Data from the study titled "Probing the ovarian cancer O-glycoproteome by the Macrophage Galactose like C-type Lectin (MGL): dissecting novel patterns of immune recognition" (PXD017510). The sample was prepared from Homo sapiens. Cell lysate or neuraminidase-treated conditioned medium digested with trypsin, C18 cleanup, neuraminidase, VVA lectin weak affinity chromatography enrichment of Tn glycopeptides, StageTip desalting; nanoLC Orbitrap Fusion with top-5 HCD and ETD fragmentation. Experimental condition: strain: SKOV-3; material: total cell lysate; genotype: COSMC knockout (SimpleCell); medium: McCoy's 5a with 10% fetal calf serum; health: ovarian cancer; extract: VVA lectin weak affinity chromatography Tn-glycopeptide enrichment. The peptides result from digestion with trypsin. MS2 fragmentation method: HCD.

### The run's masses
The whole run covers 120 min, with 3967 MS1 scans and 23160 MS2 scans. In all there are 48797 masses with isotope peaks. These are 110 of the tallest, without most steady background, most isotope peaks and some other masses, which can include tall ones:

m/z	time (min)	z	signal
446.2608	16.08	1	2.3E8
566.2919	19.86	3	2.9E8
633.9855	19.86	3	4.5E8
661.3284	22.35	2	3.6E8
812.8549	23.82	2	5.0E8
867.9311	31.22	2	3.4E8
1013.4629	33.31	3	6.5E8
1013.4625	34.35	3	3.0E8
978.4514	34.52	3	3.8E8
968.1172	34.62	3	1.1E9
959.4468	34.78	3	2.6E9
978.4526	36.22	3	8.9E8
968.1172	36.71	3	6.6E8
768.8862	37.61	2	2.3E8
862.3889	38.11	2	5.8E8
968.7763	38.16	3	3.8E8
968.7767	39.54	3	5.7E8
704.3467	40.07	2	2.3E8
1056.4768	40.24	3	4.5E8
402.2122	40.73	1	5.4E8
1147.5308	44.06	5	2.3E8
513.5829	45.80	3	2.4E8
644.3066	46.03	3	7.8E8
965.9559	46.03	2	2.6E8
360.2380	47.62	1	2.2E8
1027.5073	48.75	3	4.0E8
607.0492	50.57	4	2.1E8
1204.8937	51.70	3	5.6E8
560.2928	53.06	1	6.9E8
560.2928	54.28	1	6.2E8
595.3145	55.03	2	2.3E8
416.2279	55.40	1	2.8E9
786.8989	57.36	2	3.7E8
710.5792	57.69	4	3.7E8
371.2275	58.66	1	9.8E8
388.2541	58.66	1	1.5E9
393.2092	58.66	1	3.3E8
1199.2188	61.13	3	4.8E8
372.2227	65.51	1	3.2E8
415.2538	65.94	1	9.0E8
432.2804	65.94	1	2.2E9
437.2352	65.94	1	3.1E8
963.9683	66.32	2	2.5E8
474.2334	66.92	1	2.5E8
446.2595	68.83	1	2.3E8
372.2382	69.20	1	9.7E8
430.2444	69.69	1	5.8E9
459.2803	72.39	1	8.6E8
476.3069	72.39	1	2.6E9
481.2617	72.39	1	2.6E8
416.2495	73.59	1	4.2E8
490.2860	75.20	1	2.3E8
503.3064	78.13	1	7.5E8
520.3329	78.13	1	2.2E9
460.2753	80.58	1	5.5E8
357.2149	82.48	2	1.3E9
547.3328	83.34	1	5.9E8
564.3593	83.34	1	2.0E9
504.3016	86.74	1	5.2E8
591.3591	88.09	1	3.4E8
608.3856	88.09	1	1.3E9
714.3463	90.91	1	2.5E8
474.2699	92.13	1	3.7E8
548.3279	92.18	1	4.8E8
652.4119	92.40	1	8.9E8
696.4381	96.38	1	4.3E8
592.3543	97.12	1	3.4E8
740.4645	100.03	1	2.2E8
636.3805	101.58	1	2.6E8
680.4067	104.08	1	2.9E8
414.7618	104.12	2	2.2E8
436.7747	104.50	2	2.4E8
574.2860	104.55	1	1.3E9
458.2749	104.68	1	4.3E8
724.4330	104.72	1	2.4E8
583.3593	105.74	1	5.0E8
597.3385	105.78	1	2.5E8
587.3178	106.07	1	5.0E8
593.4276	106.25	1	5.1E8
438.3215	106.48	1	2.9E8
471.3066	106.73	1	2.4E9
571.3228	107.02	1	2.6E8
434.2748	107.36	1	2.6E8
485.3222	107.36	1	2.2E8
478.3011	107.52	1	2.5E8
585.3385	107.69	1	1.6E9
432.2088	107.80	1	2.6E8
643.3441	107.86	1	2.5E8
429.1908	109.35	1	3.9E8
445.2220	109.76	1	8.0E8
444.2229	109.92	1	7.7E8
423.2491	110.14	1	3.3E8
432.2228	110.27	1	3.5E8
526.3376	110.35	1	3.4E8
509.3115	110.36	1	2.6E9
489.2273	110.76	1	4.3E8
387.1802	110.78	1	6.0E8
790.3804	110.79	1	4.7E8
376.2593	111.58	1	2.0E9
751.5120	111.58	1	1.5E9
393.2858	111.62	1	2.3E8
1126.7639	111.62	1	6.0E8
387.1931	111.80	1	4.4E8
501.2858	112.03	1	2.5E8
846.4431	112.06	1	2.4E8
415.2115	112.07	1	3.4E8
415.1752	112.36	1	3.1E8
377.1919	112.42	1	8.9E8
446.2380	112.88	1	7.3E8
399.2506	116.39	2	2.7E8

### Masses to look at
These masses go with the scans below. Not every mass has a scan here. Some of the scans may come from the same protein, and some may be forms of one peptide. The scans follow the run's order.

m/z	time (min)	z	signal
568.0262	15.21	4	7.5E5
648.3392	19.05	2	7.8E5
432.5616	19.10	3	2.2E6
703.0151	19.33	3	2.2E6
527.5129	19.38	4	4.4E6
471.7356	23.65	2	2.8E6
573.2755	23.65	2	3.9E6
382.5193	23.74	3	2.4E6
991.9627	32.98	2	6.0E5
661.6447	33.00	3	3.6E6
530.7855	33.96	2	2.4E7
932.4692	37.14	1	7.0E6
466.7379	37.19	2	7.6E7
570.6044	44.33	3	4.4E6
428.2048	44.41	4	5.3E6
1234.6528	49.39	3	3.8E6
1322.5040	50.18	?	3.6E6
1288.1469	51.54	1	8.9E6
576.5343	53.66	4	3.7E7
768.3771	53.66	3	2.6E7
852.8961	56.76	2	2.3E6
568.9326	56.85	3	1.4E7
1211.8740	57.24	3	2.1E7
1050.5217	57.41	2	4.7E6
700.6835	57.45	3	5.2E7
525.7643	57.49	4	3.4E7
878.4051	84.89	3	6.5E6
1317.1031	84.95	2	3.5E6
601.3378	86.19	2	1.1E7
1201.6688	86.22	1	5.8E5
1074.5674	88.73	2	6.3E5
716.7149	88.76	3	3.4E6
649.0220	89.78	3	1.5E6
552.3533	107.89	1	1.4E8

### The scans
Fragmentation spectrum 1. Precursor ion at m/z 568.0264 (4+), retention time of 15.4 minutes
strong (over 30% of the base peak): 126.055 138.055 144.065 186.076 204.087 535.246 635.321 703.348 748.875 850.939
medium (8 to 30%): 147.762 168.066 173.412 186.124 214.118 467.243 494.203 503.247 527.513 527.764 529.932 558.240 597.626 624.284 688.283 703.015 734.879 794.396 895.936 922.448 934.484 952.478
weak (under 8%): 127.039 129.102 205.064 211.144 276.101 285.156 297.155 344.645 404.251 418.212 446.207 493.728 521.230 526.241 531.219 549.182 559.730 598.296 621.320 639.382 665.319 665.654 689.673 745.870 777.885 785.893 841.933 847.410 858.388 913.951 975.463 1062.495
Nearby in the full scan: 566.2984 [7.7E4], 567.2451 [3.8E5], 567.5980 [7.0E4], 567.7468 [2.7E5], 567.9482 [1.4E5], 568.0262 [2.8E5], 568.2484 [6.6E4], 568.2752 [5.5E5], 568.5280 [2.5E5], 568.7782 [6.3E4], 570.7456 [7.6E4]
Peptide: IPAQTKSPEETDKEK, carrying O-linked sugar of composition HexNAc2Hex1 (+568.212 Da) at an undetermined site [high, 90%]
Assignments:
y1-H2O+	129.102
HexNAc fragment oxonium	138.055
HexNAc fragment oxonium	144.065
HexNAc-2H2O oxonium	168.066
HexNAc-H2O oxonium	186.076
HexNAc oxonium	204.087
b2+	211.144
int PAQ	297.155
y3+	404.251
y14+++	529.932
Y1+++	635.321
b6+	639.382
y13++	745.870
b14++	777.885
y14++	794.396
Y0++	850.939
Y1++	952.478
y8+	975.463
y9+	1062.495

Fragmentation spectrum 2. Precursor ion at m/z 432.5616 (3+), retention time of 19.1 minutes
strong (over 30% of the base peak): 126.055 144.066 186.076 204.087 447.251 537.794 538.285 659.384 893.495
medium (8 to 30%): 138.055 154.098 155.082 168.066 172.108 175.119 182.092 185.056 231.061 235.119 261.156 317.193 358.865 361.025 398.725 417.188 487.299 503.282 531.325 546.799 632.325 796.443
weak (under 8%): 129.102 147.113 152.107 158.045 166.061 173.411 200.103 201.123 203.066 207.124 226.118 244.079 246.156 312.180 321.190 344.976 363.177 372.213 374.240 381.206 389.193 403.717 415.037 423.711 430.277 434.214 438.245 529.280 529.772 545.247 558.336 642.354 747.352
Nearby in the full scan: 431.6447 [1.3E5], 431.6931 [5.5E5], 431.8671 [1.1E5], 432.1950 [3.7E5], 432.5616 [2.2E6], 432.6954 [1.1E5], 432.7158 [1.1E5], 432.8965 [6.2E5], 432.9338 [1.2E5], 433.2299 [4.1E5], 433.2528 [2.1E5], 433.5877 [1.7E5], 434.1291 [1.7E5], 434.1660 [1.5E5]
Peptide: QAPHQT(+203.08)LAAR [high, 90%]
Assignments:
HexNAc fragment oxonium	138.055
HexNAc fragment oxonium	144.066
HexNAc-2H2O oxonium	168.066
a2+	172.108
y1+	175.119
b2-H2O+	182.092
HexNAc-H2O oxonium	186.076
b2+	200.103
HexNAc oxonium	204.087
int PH-CO	207.124
int PH	235.119
y2+	246.156
y3+	317.193
y6-H2O++	321.190
int PHQ	363.177
y7++	398.725
b4-NH3+	417.188
y4+	430.277
b4+	434.214
y8-H2O++	438.245
y8++	447.251
y5+	531.325
b5-NH3+	545.247
Y0++	546.799
y6-NH3+	642.354
y6+	659.384
y7+	796.443
y8+	893.495

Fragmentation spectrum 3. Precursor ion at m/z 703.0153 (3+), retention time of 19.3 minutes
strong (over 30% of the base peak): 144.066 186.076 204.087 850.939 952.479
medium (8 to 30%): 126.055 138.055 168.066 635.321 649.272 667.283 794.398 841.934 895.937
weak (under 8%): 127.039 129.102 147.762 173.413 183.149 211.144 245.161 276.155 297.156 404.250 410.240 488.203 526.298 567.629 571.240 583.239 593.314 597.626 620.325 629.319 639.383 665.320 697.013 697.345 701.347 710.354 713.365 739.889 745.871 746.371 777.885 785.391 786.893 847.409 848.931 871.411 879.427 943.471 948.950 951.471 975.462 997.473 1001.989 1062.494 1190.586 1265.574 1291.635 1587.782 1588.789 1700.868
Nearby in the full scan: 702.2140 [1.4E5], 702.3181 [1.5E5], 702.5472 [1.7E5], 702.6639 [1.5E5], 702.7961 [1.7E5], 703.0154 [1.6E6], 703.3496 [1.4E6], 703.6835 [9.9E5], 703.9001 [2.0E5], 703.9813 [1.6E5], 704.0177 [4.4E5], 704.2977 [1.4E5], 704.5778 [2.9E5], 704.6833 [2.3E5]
Peptide: IPAQTKSPEETDKEK with O-linked sugar of composition HexNAc2 (+406.159 Da) (unlocalised) [high, 90%]
Assignments:
y1-H2O+	129.102
HexNAc fragment oxonium	138.055
HexNAc fragment oxonium	144.066
HexNAc-2H2O oxonium	168.066
a2+	183.149
HexNAc-H2O oxonium	186.076
HexNAc oxonium	204.087
b2+	211.144
y2+	276.155
int PAQ	297.156
y3+	404.250
b4+	410.240
int PAQTK	526.298
Y0+++	567.629
y5+	620.325
Y1+++	635.321
b6+	639.383
y12-H2O++	701.347
y12++	710.354
b13++	713.365
y13++	745.871
y13++ isotope	746.371
b14++	777.885
y14-H2O++	785.391
y14++	794.398
Y0++	850.939
Y1++	952.479
y8+	975.462
y9+	1062.494
y10+	1190.586
y11+	1291.635
y14+	1587.782
y14+ isotope	1588.789
Y0+	1700.868

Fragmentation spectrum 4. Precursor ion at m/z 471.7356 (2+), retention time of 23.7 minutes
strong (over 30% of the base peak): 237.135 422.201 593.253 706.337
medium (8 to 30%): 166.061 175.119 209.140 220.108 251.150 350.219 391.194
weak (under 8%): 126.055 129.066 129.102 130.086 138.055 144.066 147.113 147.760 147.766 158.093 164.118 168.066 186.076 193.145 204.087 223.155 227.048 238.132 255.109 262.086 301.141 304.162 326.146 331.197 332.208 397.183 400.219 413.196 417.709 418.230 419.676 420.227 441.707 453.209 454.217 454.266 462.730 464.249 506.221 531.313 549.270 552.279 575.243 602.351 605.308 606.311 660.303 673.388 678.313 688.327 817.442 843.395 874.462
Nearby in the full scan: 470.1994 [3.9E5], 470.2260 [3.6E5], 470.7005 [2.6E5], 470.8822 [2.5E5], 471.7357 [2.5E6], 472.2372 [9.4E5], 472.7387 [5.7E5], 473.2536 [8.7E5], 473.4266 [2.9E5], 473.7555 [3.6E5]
Peptide: VHLSDSER [very high, 99%]
Assignments:
y1-NH3+	158.093
y1+	175.119
a2+	209.140
int HL-CO	223.155
b2+	237.135
int HL	251.150
y2+	304.162
b3-H2O+	332.208
b3+	350.219
y3+	391.194
y7-H2O++	413.196
y7++	422.201
int HLSD	453.209
parent-H2O++	462.730
y4+	506.221
b5+	552.279
y5-H2O+	575.243
y5+	593.253
y6-H2O+	688.327
y6+	706.337
y7+	843.395

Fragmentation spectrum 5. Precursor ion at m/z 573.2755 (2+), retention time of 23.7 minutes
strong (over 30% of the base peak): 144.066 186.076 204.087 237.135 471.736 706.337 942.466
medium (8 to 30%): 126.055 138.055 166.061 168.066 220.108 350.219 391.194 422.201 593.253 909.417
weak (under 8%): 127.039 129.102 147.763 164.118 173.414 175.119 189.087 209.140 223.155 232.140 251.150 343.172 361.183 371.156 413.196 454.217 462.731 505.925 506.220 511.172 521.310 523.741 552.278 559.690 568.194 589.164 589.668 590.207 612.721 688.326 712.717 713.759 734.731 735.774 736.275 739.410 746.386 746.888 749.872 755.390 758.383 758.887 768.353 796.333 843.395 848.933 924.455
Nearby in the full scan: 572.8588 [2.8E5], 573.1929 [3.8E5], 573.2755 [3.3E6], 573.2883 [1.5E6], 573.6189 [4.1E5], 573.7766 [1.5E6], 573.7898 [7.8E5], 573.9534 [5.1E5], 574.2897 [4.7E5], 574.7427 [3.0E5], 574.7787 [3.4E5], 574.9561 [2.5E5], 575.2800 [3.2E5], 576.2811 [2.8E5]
Peptide: VHLSDSER and O-linked sugar of composition HexNAc1 (+203.079 Da), position not fixed by the fragments [high, 90%]
Assignments:
HexNAc fragment oxonium	138.055
HexNAc fragment oxonium	144.066
HexNAc-2H2O oxonium	168.066
y1+	175.119
HexNAc-H2O oxonium	186.076
HexNAc oxonium	204.087
a2+	209.140
int HL-CO	223.155
b2+	237.135
int HL	251.150
b3+	350.219
y3+	391.194
y7-H2O++	413.196
y7++	422.201
Y0++	471.736
y4+	506.220
b5+	552.278
y5+	593.253
y6-H2O+	688.326
y6+	706.337
b7+	768.353
y7+	843.395
Y0+	942.466

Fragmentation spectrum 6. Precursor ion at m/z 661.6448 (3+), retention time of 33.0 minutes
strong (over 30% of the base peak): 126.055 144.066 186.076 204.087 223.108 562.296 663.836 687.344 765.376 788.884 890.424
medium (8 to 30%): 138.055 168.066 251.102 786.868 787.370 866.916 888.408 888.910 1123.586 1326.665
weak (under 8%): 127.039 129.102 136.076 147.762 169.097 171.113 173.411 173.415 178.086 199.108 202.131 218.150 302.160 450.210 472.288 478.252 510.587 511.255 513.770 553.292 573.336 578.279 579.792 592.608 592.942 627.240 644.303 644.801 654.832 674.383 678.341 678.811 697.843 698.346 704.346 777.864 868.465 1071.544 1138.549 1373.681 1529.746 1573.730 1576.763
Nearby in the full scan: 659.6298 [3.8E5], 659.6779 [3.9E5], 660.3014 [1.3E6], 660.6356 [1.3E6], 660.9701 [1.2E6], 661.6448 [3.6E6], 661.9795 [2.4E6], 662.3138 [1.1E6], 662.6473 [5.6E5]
Peptide: SYPASGHTTPLSR with O-linked sugar of composition HexNAc3 (+609.238 Da) (unlocalised) [high, 90%]
Assignments:
immonium Y	136.076
HexNAc fragment oxonium	138.055
HexNAc fragment oxonium	144.066
HexNAc-2H2O oxonium	168.066
int PA	169.097
int TP-CO	171.113
HexNAc-H2O oxonium	186.076
int TP	199.108
HexNAc oxonium	204.087
a2+	223.108
b2+	251.102
int PASGH	450.210
y4+	472.288
y9++	478.252
y10++	513.770
y11-H2O++	553.292
y11++	562.296
y5+	573.336
y6+	674.383
Y0++	687.344
Y1++	788.884
y8+	868.465
y11+	1123.586
Y0+	1373.681
Y1+	1576.763

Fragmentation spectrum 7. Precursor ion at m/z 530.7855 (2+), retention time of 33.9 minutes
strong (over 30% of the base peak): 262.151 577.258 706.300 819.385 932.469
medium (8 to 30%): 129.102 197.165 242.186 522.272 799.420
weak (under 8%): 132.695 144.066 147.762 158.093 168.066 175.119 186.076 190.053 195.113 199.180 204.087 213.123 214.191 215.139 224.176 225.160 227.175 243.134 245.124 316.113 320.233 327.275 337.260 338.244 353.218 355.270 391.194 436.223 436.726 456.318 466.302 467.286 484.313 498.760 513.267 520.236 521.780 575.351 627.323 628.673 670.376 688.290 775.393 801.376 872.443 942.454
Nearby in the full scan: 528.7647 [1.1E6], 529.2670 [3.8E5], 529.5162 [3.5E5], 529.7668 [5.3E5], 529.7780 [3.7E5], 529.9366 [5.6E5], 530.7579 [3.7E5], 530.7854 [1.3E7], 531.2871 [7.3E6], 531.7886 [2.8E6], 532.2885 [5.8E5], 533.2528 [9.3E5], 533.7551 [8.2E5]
Peptide: KLLEGEESR [very high, 99%]
Assignments:
y1-NH3+	158.093
y1+	175.119
int LL-CO	199.180
a2+	214.191
int LE-CO	215.139
b2-H2O+	224.176
b2-NH3+	225.160
int LL	227.175
b2+	242.186
int LE	243.134
y2-NH3+	245.124
y2+	262.151
int EGE	316.113
a3+	327.275
b3-H2O+	337.260
b3-NH3+	338.244
b3+	355.270
y3+	391.194
a4+	456.318
b4-H2O+	466.302
b4-NH3+	467.286
b4+	484.313
y4+	520.236
parent-H2O++	521.780
parent-NH3++	522.272
y5+	577.258
b6+	670.376
y6-H2O+	688.290
y6+	706.300
b7+	799.420
y7-H2O+	801.376
y7+	819.385
y8+	932.469

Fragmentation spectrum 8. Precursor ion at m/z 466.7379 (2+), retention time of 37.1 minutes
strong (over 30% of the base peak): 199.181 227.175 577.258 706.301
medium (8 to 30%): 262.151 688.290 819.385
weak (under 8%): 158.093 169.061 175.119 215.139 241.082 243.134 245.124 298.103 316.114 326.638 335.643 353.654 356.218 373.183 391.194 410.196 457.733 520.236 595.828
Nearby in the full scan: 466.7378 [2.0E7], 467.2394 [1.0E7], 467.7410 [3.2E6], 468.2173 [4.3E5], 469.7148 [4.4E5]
Against scan 7, this peptide measures about 128.10 Da lighter. Recurring here: scan 7's y1+, y2+, y3+, y4+, y5+, y6+ and y7+. Moved by the same mass: that scan's b3+ to 227.175 (b2+ here), b4+ to 356.218 (b3+ here).
Peptide: LLEGEESR [very high, 99%]
Assignments:
y1-NH3+	158.093
y1+	175.119
a2+	199.181
int LE-CO	215.139
b2+	227.175
int LE	243.134
y2-NH3+	245.124
y2+	262.151
int EGE-H2O	298.103
int EGE	316.114
y6++	353.654
b3+	356.218
y3-H2O+	373.183
y3+	391.194
y7++	410.196
parent-H2O++	457.733
y4+	520.236
y5+	577.258
y6-H2O+	688.290
y6+	706.301
y7+	819.385

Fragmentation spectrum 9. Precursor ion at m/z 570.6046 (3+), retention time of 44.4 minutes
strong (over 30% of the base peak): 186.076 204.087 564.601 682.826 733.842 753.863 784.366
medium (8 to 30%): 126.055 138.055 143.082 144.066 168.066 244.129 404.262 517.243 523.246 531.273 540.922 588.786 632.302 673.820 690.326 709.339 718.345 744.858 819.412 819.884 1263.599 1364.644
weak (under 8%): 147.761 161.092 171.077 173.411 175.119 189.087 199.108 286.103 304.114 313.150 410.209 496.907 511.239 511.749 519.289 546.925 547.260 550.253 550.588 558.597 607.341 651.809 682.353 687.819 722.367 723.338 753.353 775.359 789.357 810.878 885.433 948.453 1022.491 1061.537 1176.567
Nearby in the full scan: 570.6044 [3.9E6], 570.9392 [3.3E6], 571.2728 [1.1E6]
Peptide: AATSDLEHYDKTR, carrying O-linked sugar of composition HexNAc1 (+203.079 Da) at an undetermined site [high, 90%]
Assignments:
HexNAc fragment oxonium	138.055
b2+	143.082
HexNAc fragment oxonium	144.066
int TS-CO	161.092
HexNAc-2H2O oxonium	168.066
int TS-H2O	171.077
y1+	175.119
HexNAc-H2O oxonium	186.076
int TS	189.087
HexNAc oxonium	204.087
b3+	244.129
int TSD-H2O	286.103
int TSD	304.114
b4-H2O+	313.150
y3+	404.262
y6++	410.209
y4+	519.289
y8++	531.273
y9++	588.786
y10++	632.302
y11-H2O++	673.820
y5+	682.353
y11++	682.826
y12-H2O++	709.339
y12++	718.345
Y0++	753.863
y6+	819.412
y7+	948.453
y8+	1061.537
y9+	1176.567
y10+	1263.599
y11+	1364.644

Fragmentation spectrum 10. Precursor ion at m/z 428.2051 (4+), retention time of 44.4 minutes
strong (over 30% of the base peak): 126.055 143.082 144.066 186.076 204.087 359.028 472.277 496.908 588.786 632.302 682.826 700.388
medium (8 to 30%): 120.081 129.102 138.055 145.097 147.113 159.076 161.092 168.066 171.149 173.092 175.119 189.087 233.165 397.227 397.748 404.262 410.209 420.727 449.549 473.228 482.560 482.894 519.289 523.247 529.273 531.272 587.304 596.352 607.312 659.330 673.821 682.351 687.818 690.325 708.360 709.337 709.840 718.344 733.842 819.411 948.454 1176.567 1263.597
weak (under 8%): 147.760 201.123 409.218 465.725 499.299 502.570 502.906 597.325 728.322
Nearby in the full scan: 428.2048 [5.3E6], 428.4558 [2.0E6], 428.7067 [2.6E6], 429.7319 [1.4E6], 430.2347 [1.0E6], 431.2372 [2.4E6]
Peptide: AATSDLEHYDKTR with O-linked sugar of composition HexNAc1 (+203.079 Da) (unlocalised) [high, 90%]
Assignments:
HexNAc fragment oxonium	138.055
b2+	143.082
HexNAc fragment oxonium	144.066
int AT-CO	145.097
int TS-CO	161.092
HexNAc-2H2O oxonium	168.066
int AT	173.092
y1+	175.119
HexNAc-H2O oxonium	186.076
int TS	189.087
HexNAc oxonium	204.087
y3+	404.262
y6++	410.209
y7-H2O++	465.725
Y0+++	502.906
y4+	519.289
y8++	531.272
y9++	588.786
y10++	632.302
y11-H2O++	673.821
y5+	682.351
y11++	682.826
y12-H2O++	709.337
y12-H2O++ isotope	709.840
y12++	718.344
y6+	819.411
y7+	948.454
y9+	1176.567
y10+	1263.597

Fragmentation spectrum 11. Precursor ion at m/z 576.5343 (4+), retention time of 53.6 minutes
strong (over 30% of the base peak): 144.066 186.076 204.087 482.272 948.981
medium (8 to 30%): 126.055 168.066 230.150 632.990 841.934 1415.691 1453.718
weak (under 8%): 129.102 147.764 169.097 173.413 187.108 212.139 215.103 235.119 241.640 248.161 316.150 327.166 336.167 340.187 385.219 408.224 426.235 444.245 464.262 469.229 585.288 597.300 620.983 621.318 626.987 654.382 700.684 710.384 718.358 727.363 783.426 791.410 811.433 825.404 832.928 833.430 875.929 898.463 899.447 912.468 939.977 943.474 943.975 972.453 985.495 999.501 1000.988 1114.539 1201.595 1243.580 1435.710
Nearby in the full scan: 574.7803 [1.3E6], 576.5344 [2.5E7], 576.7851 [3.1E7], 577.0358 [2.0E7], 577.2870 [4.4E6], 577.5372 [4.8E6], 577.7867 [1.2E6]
Peptide: VDTKPLEES(+203.08)S(+203.08)TLDPHTK [low, 55%]; else VDTKPLEESS(+203.08)T(+203.08)LDPHTK [very low, 25%]; else VDTKPLEES(+203.08)ST(+203.08)LDPHTK [very low, 5%]
Assignments (top candidate):
y1-H2O+	129.102
a2+	187.108
b2+	215.103
y2-H2O+	230.150
y4++	241.640
y2+	248.161
b3+	316.150
y3+	385.219
b4-H2O+	426.235
b4+	444.245
y4-H2O+	464.262
y4+	482.272
y5+	597.300
b6+	654.382
y6+	710.384
b7+	783.426
y7+	811.433
b8+	912.468

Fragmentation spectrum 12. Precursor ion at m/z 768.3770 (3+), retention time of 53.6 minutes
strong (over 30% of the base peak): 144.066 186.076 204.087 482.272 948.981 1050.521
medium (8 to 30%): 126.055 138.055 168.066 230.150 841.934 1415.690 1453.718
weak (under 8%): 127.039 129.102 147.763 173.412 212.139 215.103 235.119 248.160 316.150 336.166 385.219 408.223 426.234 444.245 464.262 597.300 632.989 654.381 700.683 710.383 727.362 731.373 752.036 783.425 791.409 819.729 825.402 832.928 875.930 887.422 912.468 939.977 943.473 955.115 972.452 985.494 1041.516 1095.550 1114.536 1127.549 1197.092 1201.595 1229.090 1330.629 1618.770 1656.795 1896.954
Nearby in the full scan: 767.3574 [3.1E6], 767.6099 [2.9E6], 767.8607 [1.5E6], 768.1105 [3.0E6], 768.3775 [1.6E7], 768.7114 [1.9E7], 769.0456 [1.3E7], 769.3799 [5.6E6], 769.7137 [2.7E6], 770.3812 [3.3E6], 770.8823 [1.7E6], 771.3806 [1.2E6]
Peptide: VDTKPLEESSTLDPHTK plus O-linked sugar of composition HexNAc2 (+406.159 Da), site not determined [high, 90%]
Assignments:
y1-H2O+	129.102
HexNAc fragment oxonium	138.055
HexNAc fragment oxonium	144.066
HexNAc-2H2O oxonium	168.066
HexNAc-H2O oxonium	186.076
HexNAc oxonium	204.087
b2+	215.103
y2-H2O+	230.150
int PH	235.119
y2+	248.160
b3+	316.150
int PHT	336.166
y3+	385.219
b4-H2O+	426.234
b4+	444.245
y4-H2O+	464.262
y4+	482.272
y5+	597.300
Y0+++	632.989
b6+	654.381
Y1+++	700.683
y6+	710.383
y13++	727.362
b7+	783.425
y14++	791.409
b15++	825.402
y15-H2O++	832.928
y15++	841.934
b16++	875.930
b8+	912.468
Y0++	948.981
y9+	985.494
Y1++	1050.521
y10+	1114.536
b13+	1415.690
y13+	1453.718
Y0+	1896.954

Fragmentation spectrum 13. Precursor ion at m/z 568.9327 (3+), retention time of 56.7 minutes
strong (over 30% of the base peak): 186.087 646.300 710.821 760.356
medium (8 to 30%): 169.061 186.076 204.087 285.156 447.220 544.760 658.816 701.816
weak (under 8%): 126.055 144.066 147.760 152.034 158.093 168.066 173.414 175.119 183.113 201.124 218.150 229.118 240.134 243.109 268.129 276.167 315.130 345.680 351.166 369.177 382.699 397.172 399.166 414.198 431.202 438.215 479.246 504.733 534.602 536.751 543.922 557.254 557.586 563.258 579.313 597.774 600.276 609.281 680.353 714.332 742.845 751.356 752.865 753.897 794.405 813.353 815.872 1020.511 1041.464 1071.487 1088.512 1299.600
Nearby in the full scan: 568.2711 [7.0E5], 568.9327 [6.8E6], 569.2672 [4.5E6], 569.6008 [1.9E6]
Peptide: GQVEPWDERET(+203.08)R [high, 85%]; else another sequence or form [very low, 15%]
Assignments:
a2+	158.093
b2-NH3+	169.061
y1+	175.119
b2+	186.087
int VE-CO	201.124
int VE	229.118
b3-NH3+	268.129
b3+	285.156
y4++	382.699
b4-NH3+	397.172
int PWD	399.166
b4+	414.198
y5-H2O++	438.215
y5++	447.220
y2+	479.246
y6++	504.733
parent-NH3+++	563.258
y7++	597.774
y8++	646.300
y9-H2O++	701.816
y9++	710.821
y10-H2O++	751.356
y10++	760.356
int PWDERE	813.353
y11-NH3++	815.872

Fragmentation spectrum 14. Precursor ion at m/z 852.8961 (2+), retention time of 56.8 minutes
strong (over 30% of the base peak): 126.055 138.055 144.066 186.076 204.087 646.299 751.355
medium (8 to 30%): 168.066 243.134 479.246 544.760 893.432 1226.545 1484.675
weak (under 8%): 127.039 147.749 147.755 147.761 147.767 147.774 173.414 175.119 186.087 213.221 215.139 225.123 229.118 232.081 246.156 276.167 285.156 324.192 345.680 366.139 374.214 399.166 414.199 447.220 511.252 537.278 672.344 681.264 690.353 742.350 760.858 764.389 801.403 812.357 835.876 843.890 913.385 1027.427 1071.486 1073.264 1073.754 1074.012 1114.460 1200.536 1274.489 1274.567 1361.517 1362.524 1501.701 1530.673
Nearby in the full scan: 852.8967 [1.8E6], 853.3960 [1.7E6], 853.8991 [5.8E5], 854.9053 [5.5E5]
The same neutral mass as scan 13, in a different charge state and at about the same time. Shared peaks include that scan's b2+, b3+, b4+, y1+, y2+ and y8++.
Peptide: GQVEPWDERET(+203.08)R [high, 90%]
Assignments:
y1+	175.119
b2+	186.087
b3+	285.156
int PWD	399.166
b4+	414.199
y2+	479.246
b5+	511.252
y8++	646.299
y10-H2O++	751.355
y4+	764.389
b7+	812.357
parent-H2O++	843.890
y5+	893.432
b10+	1226.545
y8-NH3+	1274.567
y10-H2O+	1501.701
b11+	1530.673

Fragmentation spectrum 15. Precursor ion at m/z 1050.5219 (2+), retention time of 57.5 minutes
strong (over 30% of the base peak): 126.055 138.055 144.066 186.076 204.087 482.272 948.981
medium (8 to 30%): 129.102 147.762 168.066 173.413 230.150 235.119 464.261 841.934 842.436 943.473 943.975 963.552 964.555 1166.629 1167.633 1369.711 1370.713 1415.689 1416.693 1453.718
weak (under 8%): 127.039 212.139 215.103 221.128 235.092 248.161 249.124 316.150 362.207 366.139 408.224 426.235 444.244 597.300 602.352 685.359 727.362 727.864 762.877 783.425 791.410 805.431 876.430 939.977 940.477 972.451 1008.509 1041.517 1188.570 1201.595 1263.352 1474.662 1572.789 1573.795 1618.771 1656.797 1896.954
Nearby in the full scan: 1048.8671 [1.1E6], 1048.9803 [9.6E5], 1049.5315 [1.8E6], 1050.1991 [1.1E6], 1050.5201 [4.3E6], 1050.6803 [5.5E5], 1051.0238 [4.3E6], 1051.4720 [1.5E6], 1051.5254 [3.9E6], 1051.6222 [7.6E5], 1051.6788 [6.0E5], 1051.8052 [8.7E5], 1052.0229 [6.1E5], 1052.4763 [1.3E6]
Peptide: VDTKPLEESST(+203.08)LDPHTK [very low, 35%]; else VDTKPLEESS(+203.08)TLDPHTK [very low, 25%]; else VDTKPLEES(+203.08)STLDPHTK [very low, 25%]
Assignments (top candidate):
y1-H2O+	129.102
b2+	215.103
y2-H2O+	230.150
y2+	248.161
b3+	316.150
b4-H2O+	426.235
b4+	444.244
y4-H2O+	464.261
y4+	482.272
y5+	597.300
b7+	783.425
y15++	943.473
y15++ isotope	943.975
parent-H2O++	1041.517
y9+	1188.570
b13+	1618.771
y13+	1656.797

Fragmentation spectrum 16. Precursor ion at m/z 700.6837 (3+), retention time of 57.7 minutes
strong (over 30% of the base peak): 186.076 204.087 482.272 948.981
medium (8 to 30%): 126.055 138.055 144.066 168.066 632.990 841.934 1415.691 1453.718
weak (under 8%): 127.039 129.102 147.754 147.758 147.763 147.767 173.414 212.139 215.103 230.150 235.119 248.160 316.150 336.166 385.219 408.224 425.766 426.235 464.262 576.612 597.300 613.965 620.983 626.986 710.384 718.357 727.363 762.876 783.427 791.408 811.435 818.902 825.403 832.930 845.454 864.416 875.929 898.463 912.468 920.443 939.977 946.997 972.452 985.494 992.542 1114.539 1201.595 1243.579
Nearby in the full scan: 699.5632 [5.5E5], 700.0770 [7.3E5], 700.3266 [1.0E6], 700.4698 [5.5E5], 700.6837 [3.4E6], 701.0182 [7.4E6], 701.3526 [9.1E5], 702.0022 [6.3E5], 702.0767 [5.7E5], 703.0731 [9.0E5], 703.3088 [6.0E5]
Peptide: VDTKPLEESSTLDPHTK with O-linked sugar of composition HexNAc1 (+203.079 Da) (unlocalised) [high, 90%]
Assignments:
y1-H2O+	129.102
HexNAc fragment oxonium	138.055
HexNAc fragment oxonium	144.066
HexNAc-2H2O oxonium	168.066
HexNAc-H2O oxonium	186.076
HexNAc oxonium	204.087
b2+	215.103
y2-H2O+	230.150
int PH	235.119
y2+	248.160
b3+	316.150
int PHT	336.166
y3+	385.219
b4-H2O+	426.235
y4-H2O+	464.262
y4+	482.272
y5+	597.300
Y0+++	632.990
y6+	710.384
y13-H2O++	718.357
y13++	727.363
b7+	783.427
y14++	791.408
y7+	811.435
b15++	825.403
y15-H2O++	832.930
y15++	841.934
b16++	875.929
y8+	898.463
b8+	912.468
Y0++	948.981
y9+	985.494
y10+	1114.539
y11+	1243.579
b13+	1415.691
y13+	1453.718

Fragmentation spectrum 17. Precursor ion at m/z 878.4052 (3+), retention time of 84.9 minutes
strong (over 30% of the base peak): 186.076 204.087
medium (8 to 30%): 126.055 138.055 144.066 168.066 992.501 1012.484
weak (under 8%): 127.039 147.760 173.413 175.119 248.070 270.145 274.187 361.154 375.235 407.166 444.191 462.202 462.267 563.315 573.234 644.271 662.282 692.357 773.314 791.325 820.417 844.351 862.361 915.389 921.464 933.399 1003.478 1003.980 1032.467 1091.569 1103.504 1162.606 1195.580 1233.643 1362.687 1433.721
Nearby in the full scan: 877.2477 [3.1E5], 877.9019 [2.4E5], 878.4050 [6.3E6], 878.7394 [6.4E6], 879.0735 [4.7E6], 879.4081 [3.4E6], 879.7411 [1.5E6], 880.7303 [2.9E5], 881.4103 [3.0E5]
Peptide: SC(+57.02)LTEAEAAVATQETSTVR plus O-linked sugar of composition HexNAc3 (+609.238 Da), site not determined [high, 90%]
Assignments:
HexNAc fragment oxonium	138.055
HexNAc fragment oxonium	144.066
HexNAc-2H2O oxonium	168.066
y1+	175.119
HexNAc-H2O oxonium	186.076
HexNAc oxonium	204.087
b2+	248.070
y2+	274.187
b3+	361.154
y3+	375.235
b4-H2O+	444.191
b4+	462.202
y4+	462.267
y5+	563.315
b5-H2O+	573.234
b6-H2O+	644.271
b6+	662.282
y6+	692.357
b7-H2O+	773.314
b7+	791.325
y7+	820.417
b8-H2O+	844.351
b8+	862.361
b9-H2O+	915.389
y8+	921.464
b9+	933.399
y9+	992.501
Y0++	1012.484
b10+	1032.467
y10+	1091.569
b11+	1103.504
y11+	1162.606
y12+	1233.643
y13+	1362.687
y14+	1433.721

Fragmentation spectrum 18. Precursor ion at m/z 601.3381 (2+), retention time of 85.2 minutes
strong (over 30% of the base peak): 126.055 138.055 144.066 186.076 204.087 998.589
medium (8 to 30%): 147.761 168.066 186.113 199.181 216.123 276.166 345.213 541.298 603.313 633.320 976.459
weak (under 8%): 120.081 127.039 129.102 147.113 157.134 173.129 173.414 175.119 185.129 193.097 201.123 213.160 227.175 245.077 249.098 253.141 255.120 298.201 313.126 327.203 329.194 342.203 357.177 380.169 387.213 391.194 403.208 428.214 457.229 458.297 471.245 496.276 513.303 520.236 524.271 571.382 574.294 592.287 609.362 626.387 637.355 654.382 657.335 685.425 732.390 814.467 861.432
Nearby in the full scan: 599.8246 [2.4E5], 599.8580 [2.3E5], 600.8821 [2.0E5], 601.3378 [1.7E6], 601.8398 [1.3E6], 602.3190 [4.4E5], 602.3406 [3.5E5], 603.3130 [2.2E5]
Peptide: ALENLLPT(+203.08)K [high, 90%]
Assignments:
y1-H2O+	129.102
HexNAc fragment oxonium	138.055
HexNAc fragment oxonium	144.066
y1+	147.113
a2+	157.134
HexNAc-2H2O oxonium	168.066
b2+	185.129
HexNAc-H2O oxonium	186.076
int LL-CO	199.181
HexNAc oxonium	204.087
int LL	227.175
y3-H2O+	327.203
y3+	345.213
int LEN	357.177
b4+	428.214
y4+	458.297
a5+	513.303
b5-NH3+	524.271
b5+	541.298
y5+	571.382
a6+	626.387
b6-NH3+	637.355
b6+	654.382
y6+	685.425
y7+	814.467
Y0+	998.589

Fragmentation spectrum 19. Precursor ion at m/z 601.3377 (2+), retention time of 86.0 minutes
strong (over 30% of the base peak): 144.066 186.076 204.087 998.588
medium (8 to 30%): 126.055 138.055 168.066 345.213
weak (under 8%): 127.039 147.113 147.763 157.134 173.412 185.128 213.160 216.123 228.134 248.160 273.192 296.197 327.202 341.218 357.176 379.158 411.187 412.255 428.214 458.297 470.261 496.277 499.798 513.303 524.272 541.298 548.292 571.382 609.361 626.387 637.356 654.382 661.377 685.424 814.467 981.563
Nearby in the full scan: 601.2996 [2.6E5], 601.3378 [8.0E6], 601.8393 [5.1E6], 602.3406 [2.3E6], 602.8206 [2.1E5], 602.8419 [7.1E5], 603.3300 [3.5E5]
Peptide: ALENLLPT(+203.08)K [high, 90%]
Assignments:
HexNAc fragment oxonium	138.055
HexNAc fragment oxonium	144.066
y1+	147.113
a2+	157.134
HexNAc-2H2O oxonium	168.066
b2+	185.128
HexNAc-H2O oxonium	186.076
HexNAc oxonium	204.087
int NL	228.134
y2+	248.160
y3-H2O+	327.202
int NLL	341.218
y3+	345.213
int LEN	357.176
b4-NH3+	411.187
b4+	428.214
y4+	458.297
int LENL	470.261
Y0++	499.798
a5+	513.303
b5-NH3+	524.272
b5+	541.298
y5+	571.382
a6+	626.387
b6-NH3+	637.356
b6+	654.382
y6+	685.424
y7+	814.467
Y0+	998.588

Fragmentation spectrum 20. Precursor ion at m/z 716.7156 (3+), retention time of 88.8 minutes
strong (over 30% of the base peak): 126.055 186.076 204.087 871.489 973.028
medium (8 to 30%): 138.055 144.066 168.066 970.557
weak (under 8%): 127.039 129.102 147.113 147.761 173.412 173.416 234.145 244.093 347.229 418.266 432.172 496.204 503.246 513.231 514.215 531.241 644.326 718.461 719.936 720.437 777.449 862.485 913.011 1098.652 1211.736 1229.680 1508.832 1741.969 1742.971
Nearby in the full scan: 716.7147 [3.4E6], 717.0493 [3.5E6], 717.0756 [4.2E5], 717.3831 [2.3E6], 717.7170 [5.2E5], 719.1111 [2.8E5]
Peptide: STDQVIKPVNLEALSK, carrying O-linked sugar of composition HexNAc2 (+406.159 Da) at an undetermined site [high, 90%]
Assignments:
y1-H2O+	129.102
HexNAc fragment oxonium	138.055
HexNAc fragment oxonium	144.066
y1+	147.113
HexNAc-2H2O oxonium	168.066
HexNAc-H2O oxonium	186.076
HexNAc oxonium	204.087
y2+	234.145
int DQ	244.093
y3+	347.229
y4+	418.266
b4+	432.172
a5+	503.246
b5-H2O+	513.231
b5-NH3+	514.215
b5+	531.241
b6+	644.326
y13++	719.936
y13++ isotope	720.437
y14++	777.449
Y0++	871.489
y9+	970.557
Y1++	973.028
y10+	1098.652
y11+	1211.736
b14+	1508.832
Y0+	1741.969
Y0+ isotope	1742.971

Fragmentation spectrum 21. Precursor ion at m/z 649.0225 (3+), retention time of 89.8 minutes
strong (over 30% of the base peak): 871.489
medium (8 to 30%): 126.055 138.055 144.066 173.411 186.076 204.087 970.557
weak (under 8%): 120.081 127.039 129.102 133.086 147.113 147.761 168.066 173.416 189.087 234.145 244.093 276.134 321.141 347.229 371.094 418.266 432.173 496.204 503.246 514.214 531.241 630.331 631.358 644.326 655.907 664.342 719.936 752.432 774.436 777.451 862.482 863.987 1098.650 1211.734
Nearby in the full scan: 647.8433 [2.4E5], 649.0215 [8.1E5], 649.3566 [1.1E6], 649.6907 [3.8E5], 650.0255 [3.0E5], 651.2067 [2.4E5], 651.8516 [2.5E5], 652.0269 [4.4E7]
Peptide: STDQVIKPVNLEALSK + O-linked sugar of composition HexNAc1 (+203.079 Da) (site open) [high, 90%]
Assignments:
y1-H2O+	129.102
HexNAc fragment oxonium	138.055
HexNAc fragment oxonium	144.066
y1+	147.113
HexNAc-2H2O oxonium	168.066
HexNAc-H2O oxonium	186.076
b2+	189.087
HexNAc oxonium	204.087
y2+	234.145
int DQ	244.093
y3+	347.229
y4+	418.266
b4+	432.173
a5+	503.246
b5-NH3+	514.214
b5+	531.241
b6+	644.326
y12++	655.907
y13++	719.936
y7+	774.436
y14++	777.451
Y0++	871.489
y9+	970.557
y10+	1098.650
y11+	1211.734

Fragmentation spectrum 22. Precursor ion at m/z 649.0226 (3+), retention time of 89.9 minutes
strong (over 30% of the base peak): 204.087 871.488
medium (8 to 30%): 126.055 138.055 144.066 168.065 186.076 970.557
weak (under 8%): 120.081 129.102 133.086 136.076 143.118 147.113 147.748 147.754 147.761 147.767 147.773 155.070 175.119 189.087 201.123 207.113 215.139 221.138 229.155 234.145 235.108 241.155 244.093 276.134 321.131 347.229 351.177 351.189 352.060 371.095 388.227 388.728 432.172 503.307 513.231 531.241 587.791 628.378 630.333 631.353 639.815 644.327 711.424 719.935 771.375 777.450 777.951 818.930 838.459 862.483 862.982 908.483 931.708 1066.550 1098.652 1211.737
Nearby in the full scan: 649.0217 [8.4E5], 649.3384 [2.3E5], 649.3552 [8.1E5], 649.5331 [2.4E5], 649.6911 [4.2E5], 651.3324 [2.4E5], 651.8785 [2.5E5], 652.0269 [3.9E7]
Peptide: STDQVIKPVNLEALSK and O-linked sugar of composition HexNAc1 (+203.079 Da), position not fixed by the fragments [high, 90%]
Assignments:
y1-H2O+	129.102
HexNAc fragment oxonium	138.055
HexNAc fragment oxonium	144.066
y1+	147.113
HexNAc-2H2O oxonium	168.065
HexNAc-H2O oxonium	186.076
b2+	189.087
y4-NH3++	201.123
HexNAc oxonium	204.087
y2+	234.145
int DQ	244.093
y3+	347.229
b4+	432.172
b5-H2O+	513.231
b5+	531.241
b6+	644.327
y13-NH3++	711.424
y13++	719.935
y14++	777.450
y14++ isotope	777.951
Y0++	871.488
y9+	970.557
y10+	1098.652
y11+	1211.737

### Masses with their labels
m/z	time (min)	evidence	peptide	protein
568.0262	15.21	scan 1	IPAQTKSPEETDKEK with O-linked sugar of composition HexNAc2Hex1 (+568.212 Da) (unlocalised)	SDC2
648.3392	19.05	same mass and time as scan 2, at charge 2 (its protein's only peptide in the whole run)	QAPHQT(+203.08)LAAR	LAMP3 (rests on one peptide)
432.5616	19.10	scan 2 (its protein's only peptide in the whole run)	QAPHQT(+203.08)LAAR	LAMP3 (rests on one peptide)
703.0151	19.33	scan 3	IPAQTKSPEETDKEK and O-linked sugar of composition HexNAc2 (+406.159 Da), position not fixed by the fragments	SDC2
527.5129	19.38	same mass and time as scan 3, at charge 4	IPAQTKSPEETDKEK, carrying O-linked sugar of composition HexNAc2 (+406.159 Da) at an undetermined site	SDC2
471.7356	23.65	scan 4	VHLSDSER	SDC2
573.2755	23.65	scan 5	VHLSDSER with O-linked sugar of composition HexNAc1 (+203.079 Da) (unlocalised)	SDC2
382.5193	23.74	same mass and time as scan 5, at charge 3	VHLSDSER and O-linked sugar of composition HexNAc1 (+203.079 Da), position not fixed by the fragments	SDC2
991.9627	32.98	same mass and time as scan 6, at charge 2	SYPASGHTTPLSR + O-linked sugar of composition HexNAc3 (+609.238 Da) (site open)	NID2
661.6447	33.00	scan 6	SYPASGHTTPLSR + O-linked sugar of composition HexNAc3 (+609.238 Da) (site open)	NID2
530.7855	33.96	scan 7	KLLEGEESR	KRT8 (or a close relative)
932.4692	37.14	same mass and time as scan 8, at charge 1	LLEGEESR	KRT8 (or a close relative)
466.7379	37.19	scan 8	LLEGEESR	KRT8 (or a close relative)
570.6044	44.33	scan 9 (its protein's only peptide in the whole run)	AATSDLEHYDKTR + O-linked sugar of composition HexNAc1 (+203.079 Da) (site open)	NUCB2 (rests on one peptide)
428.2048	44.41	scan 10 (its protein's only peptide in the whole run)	AATSDLEHYDKTR with O-linked sugar of composition HexNAc1 (+203.079 Da) (unlocalised)	NUCB2 (rests on one peptide)
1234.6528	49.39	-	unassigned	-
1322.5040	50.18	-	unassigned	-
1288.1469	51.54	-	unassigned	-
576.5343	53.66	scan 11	VDTKPLEES(+203.08)S(+203.08)TLDPHTK (site uncertain)	NID2
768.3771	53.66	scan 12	VDTKPLEESSTLDPHTK + O-linked sugar of composition HexNAc2 (+406.159 Da) (site open)	NID2
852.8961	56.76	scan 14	GQVEPWDERET(+203.08)R	NID2
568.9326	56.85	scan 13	GQVEPWDERET(+203.08)R	NID2
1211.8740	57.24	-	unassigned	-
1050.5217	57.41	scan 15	VDTKPLEESST(+203.08)LDPHTK (site uncertain)	NID2
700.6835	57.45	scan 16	VDTKPLEESSTLDPHTK with O-linked sugar of composition HexNAc1 (+203.079 Da); the site is not settled	NID2
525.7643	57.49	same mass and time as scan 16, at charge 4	VDTKPLEESSTLDPHTK + O-linked sugar of composition HexNAc1 (+203.079 Da) (site open)	NID2
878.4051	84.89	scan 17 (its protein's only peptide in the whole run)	SC(+57.02)LTEAEAAVATQETSTVR with O-linked sugar of composition HexNAc3 (+609.238 Da); the site is not settled	LDLR (rests on one peptide)
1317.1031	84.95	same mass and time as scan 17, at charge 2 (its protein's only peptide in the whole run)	SC(+57.02)LTEAEAAVATQETSTVR + O-linked sugar of composition HexNAc3 (+609.238 Da) (site open)	LDLR (rests on one peptide)
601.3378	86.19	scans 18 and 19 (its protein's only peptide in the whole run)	ALENLLPT(+203.08)K	EDN1 (rests on one peptide)
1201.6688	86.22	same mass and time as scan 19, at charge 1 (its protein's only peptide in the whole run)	ALENLLPT(+203.08)K	EDN1 (rests on one peptide)
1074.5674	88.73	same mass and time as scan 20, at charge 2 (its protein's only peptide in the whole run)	STDQVIKPVNLEALSK with O-linked sugar of composition HexNAc2 (+406.159 Da) (unlocalised)	TPST2 (rests on one peptide)
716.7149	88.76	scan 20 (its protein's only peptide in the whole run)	STDQVIKPVNLEALSK with O-linked sugar of composition HexNAc2 (+406.159 Da); the site is not settled	TPST2 (rests on one peptide)
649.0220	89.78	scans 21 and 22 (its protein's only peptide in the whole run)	STDQVIKPVNLEALSK and O-linked sugar of composition HexNAc1 (+203.079 Da), position not fixed by the fragments	TPST2 (rests on one peptide)
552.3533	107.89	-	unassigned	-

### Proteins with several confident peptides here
- Scans 1, 3, 4 and 5: 2 peptides of Syndecan-2 (SDC2, P34741). These scans cover residues 97-119 of its 201 residues.
- Scans 6, 11, 12, 13, 14, 15 and 16: 3 peptides of Nidogen-2 (NID2, Q14112). These scans cover residues 350-366, 381-392 and 448-460 of its 1375 residues.
- Scans 7 and 8: 2 peptides of Keratin, type II cytoskeletal 8 (KRT8, P05787). These scans cover residues 393-401 of its 483 residues. Each could also come from a close relative.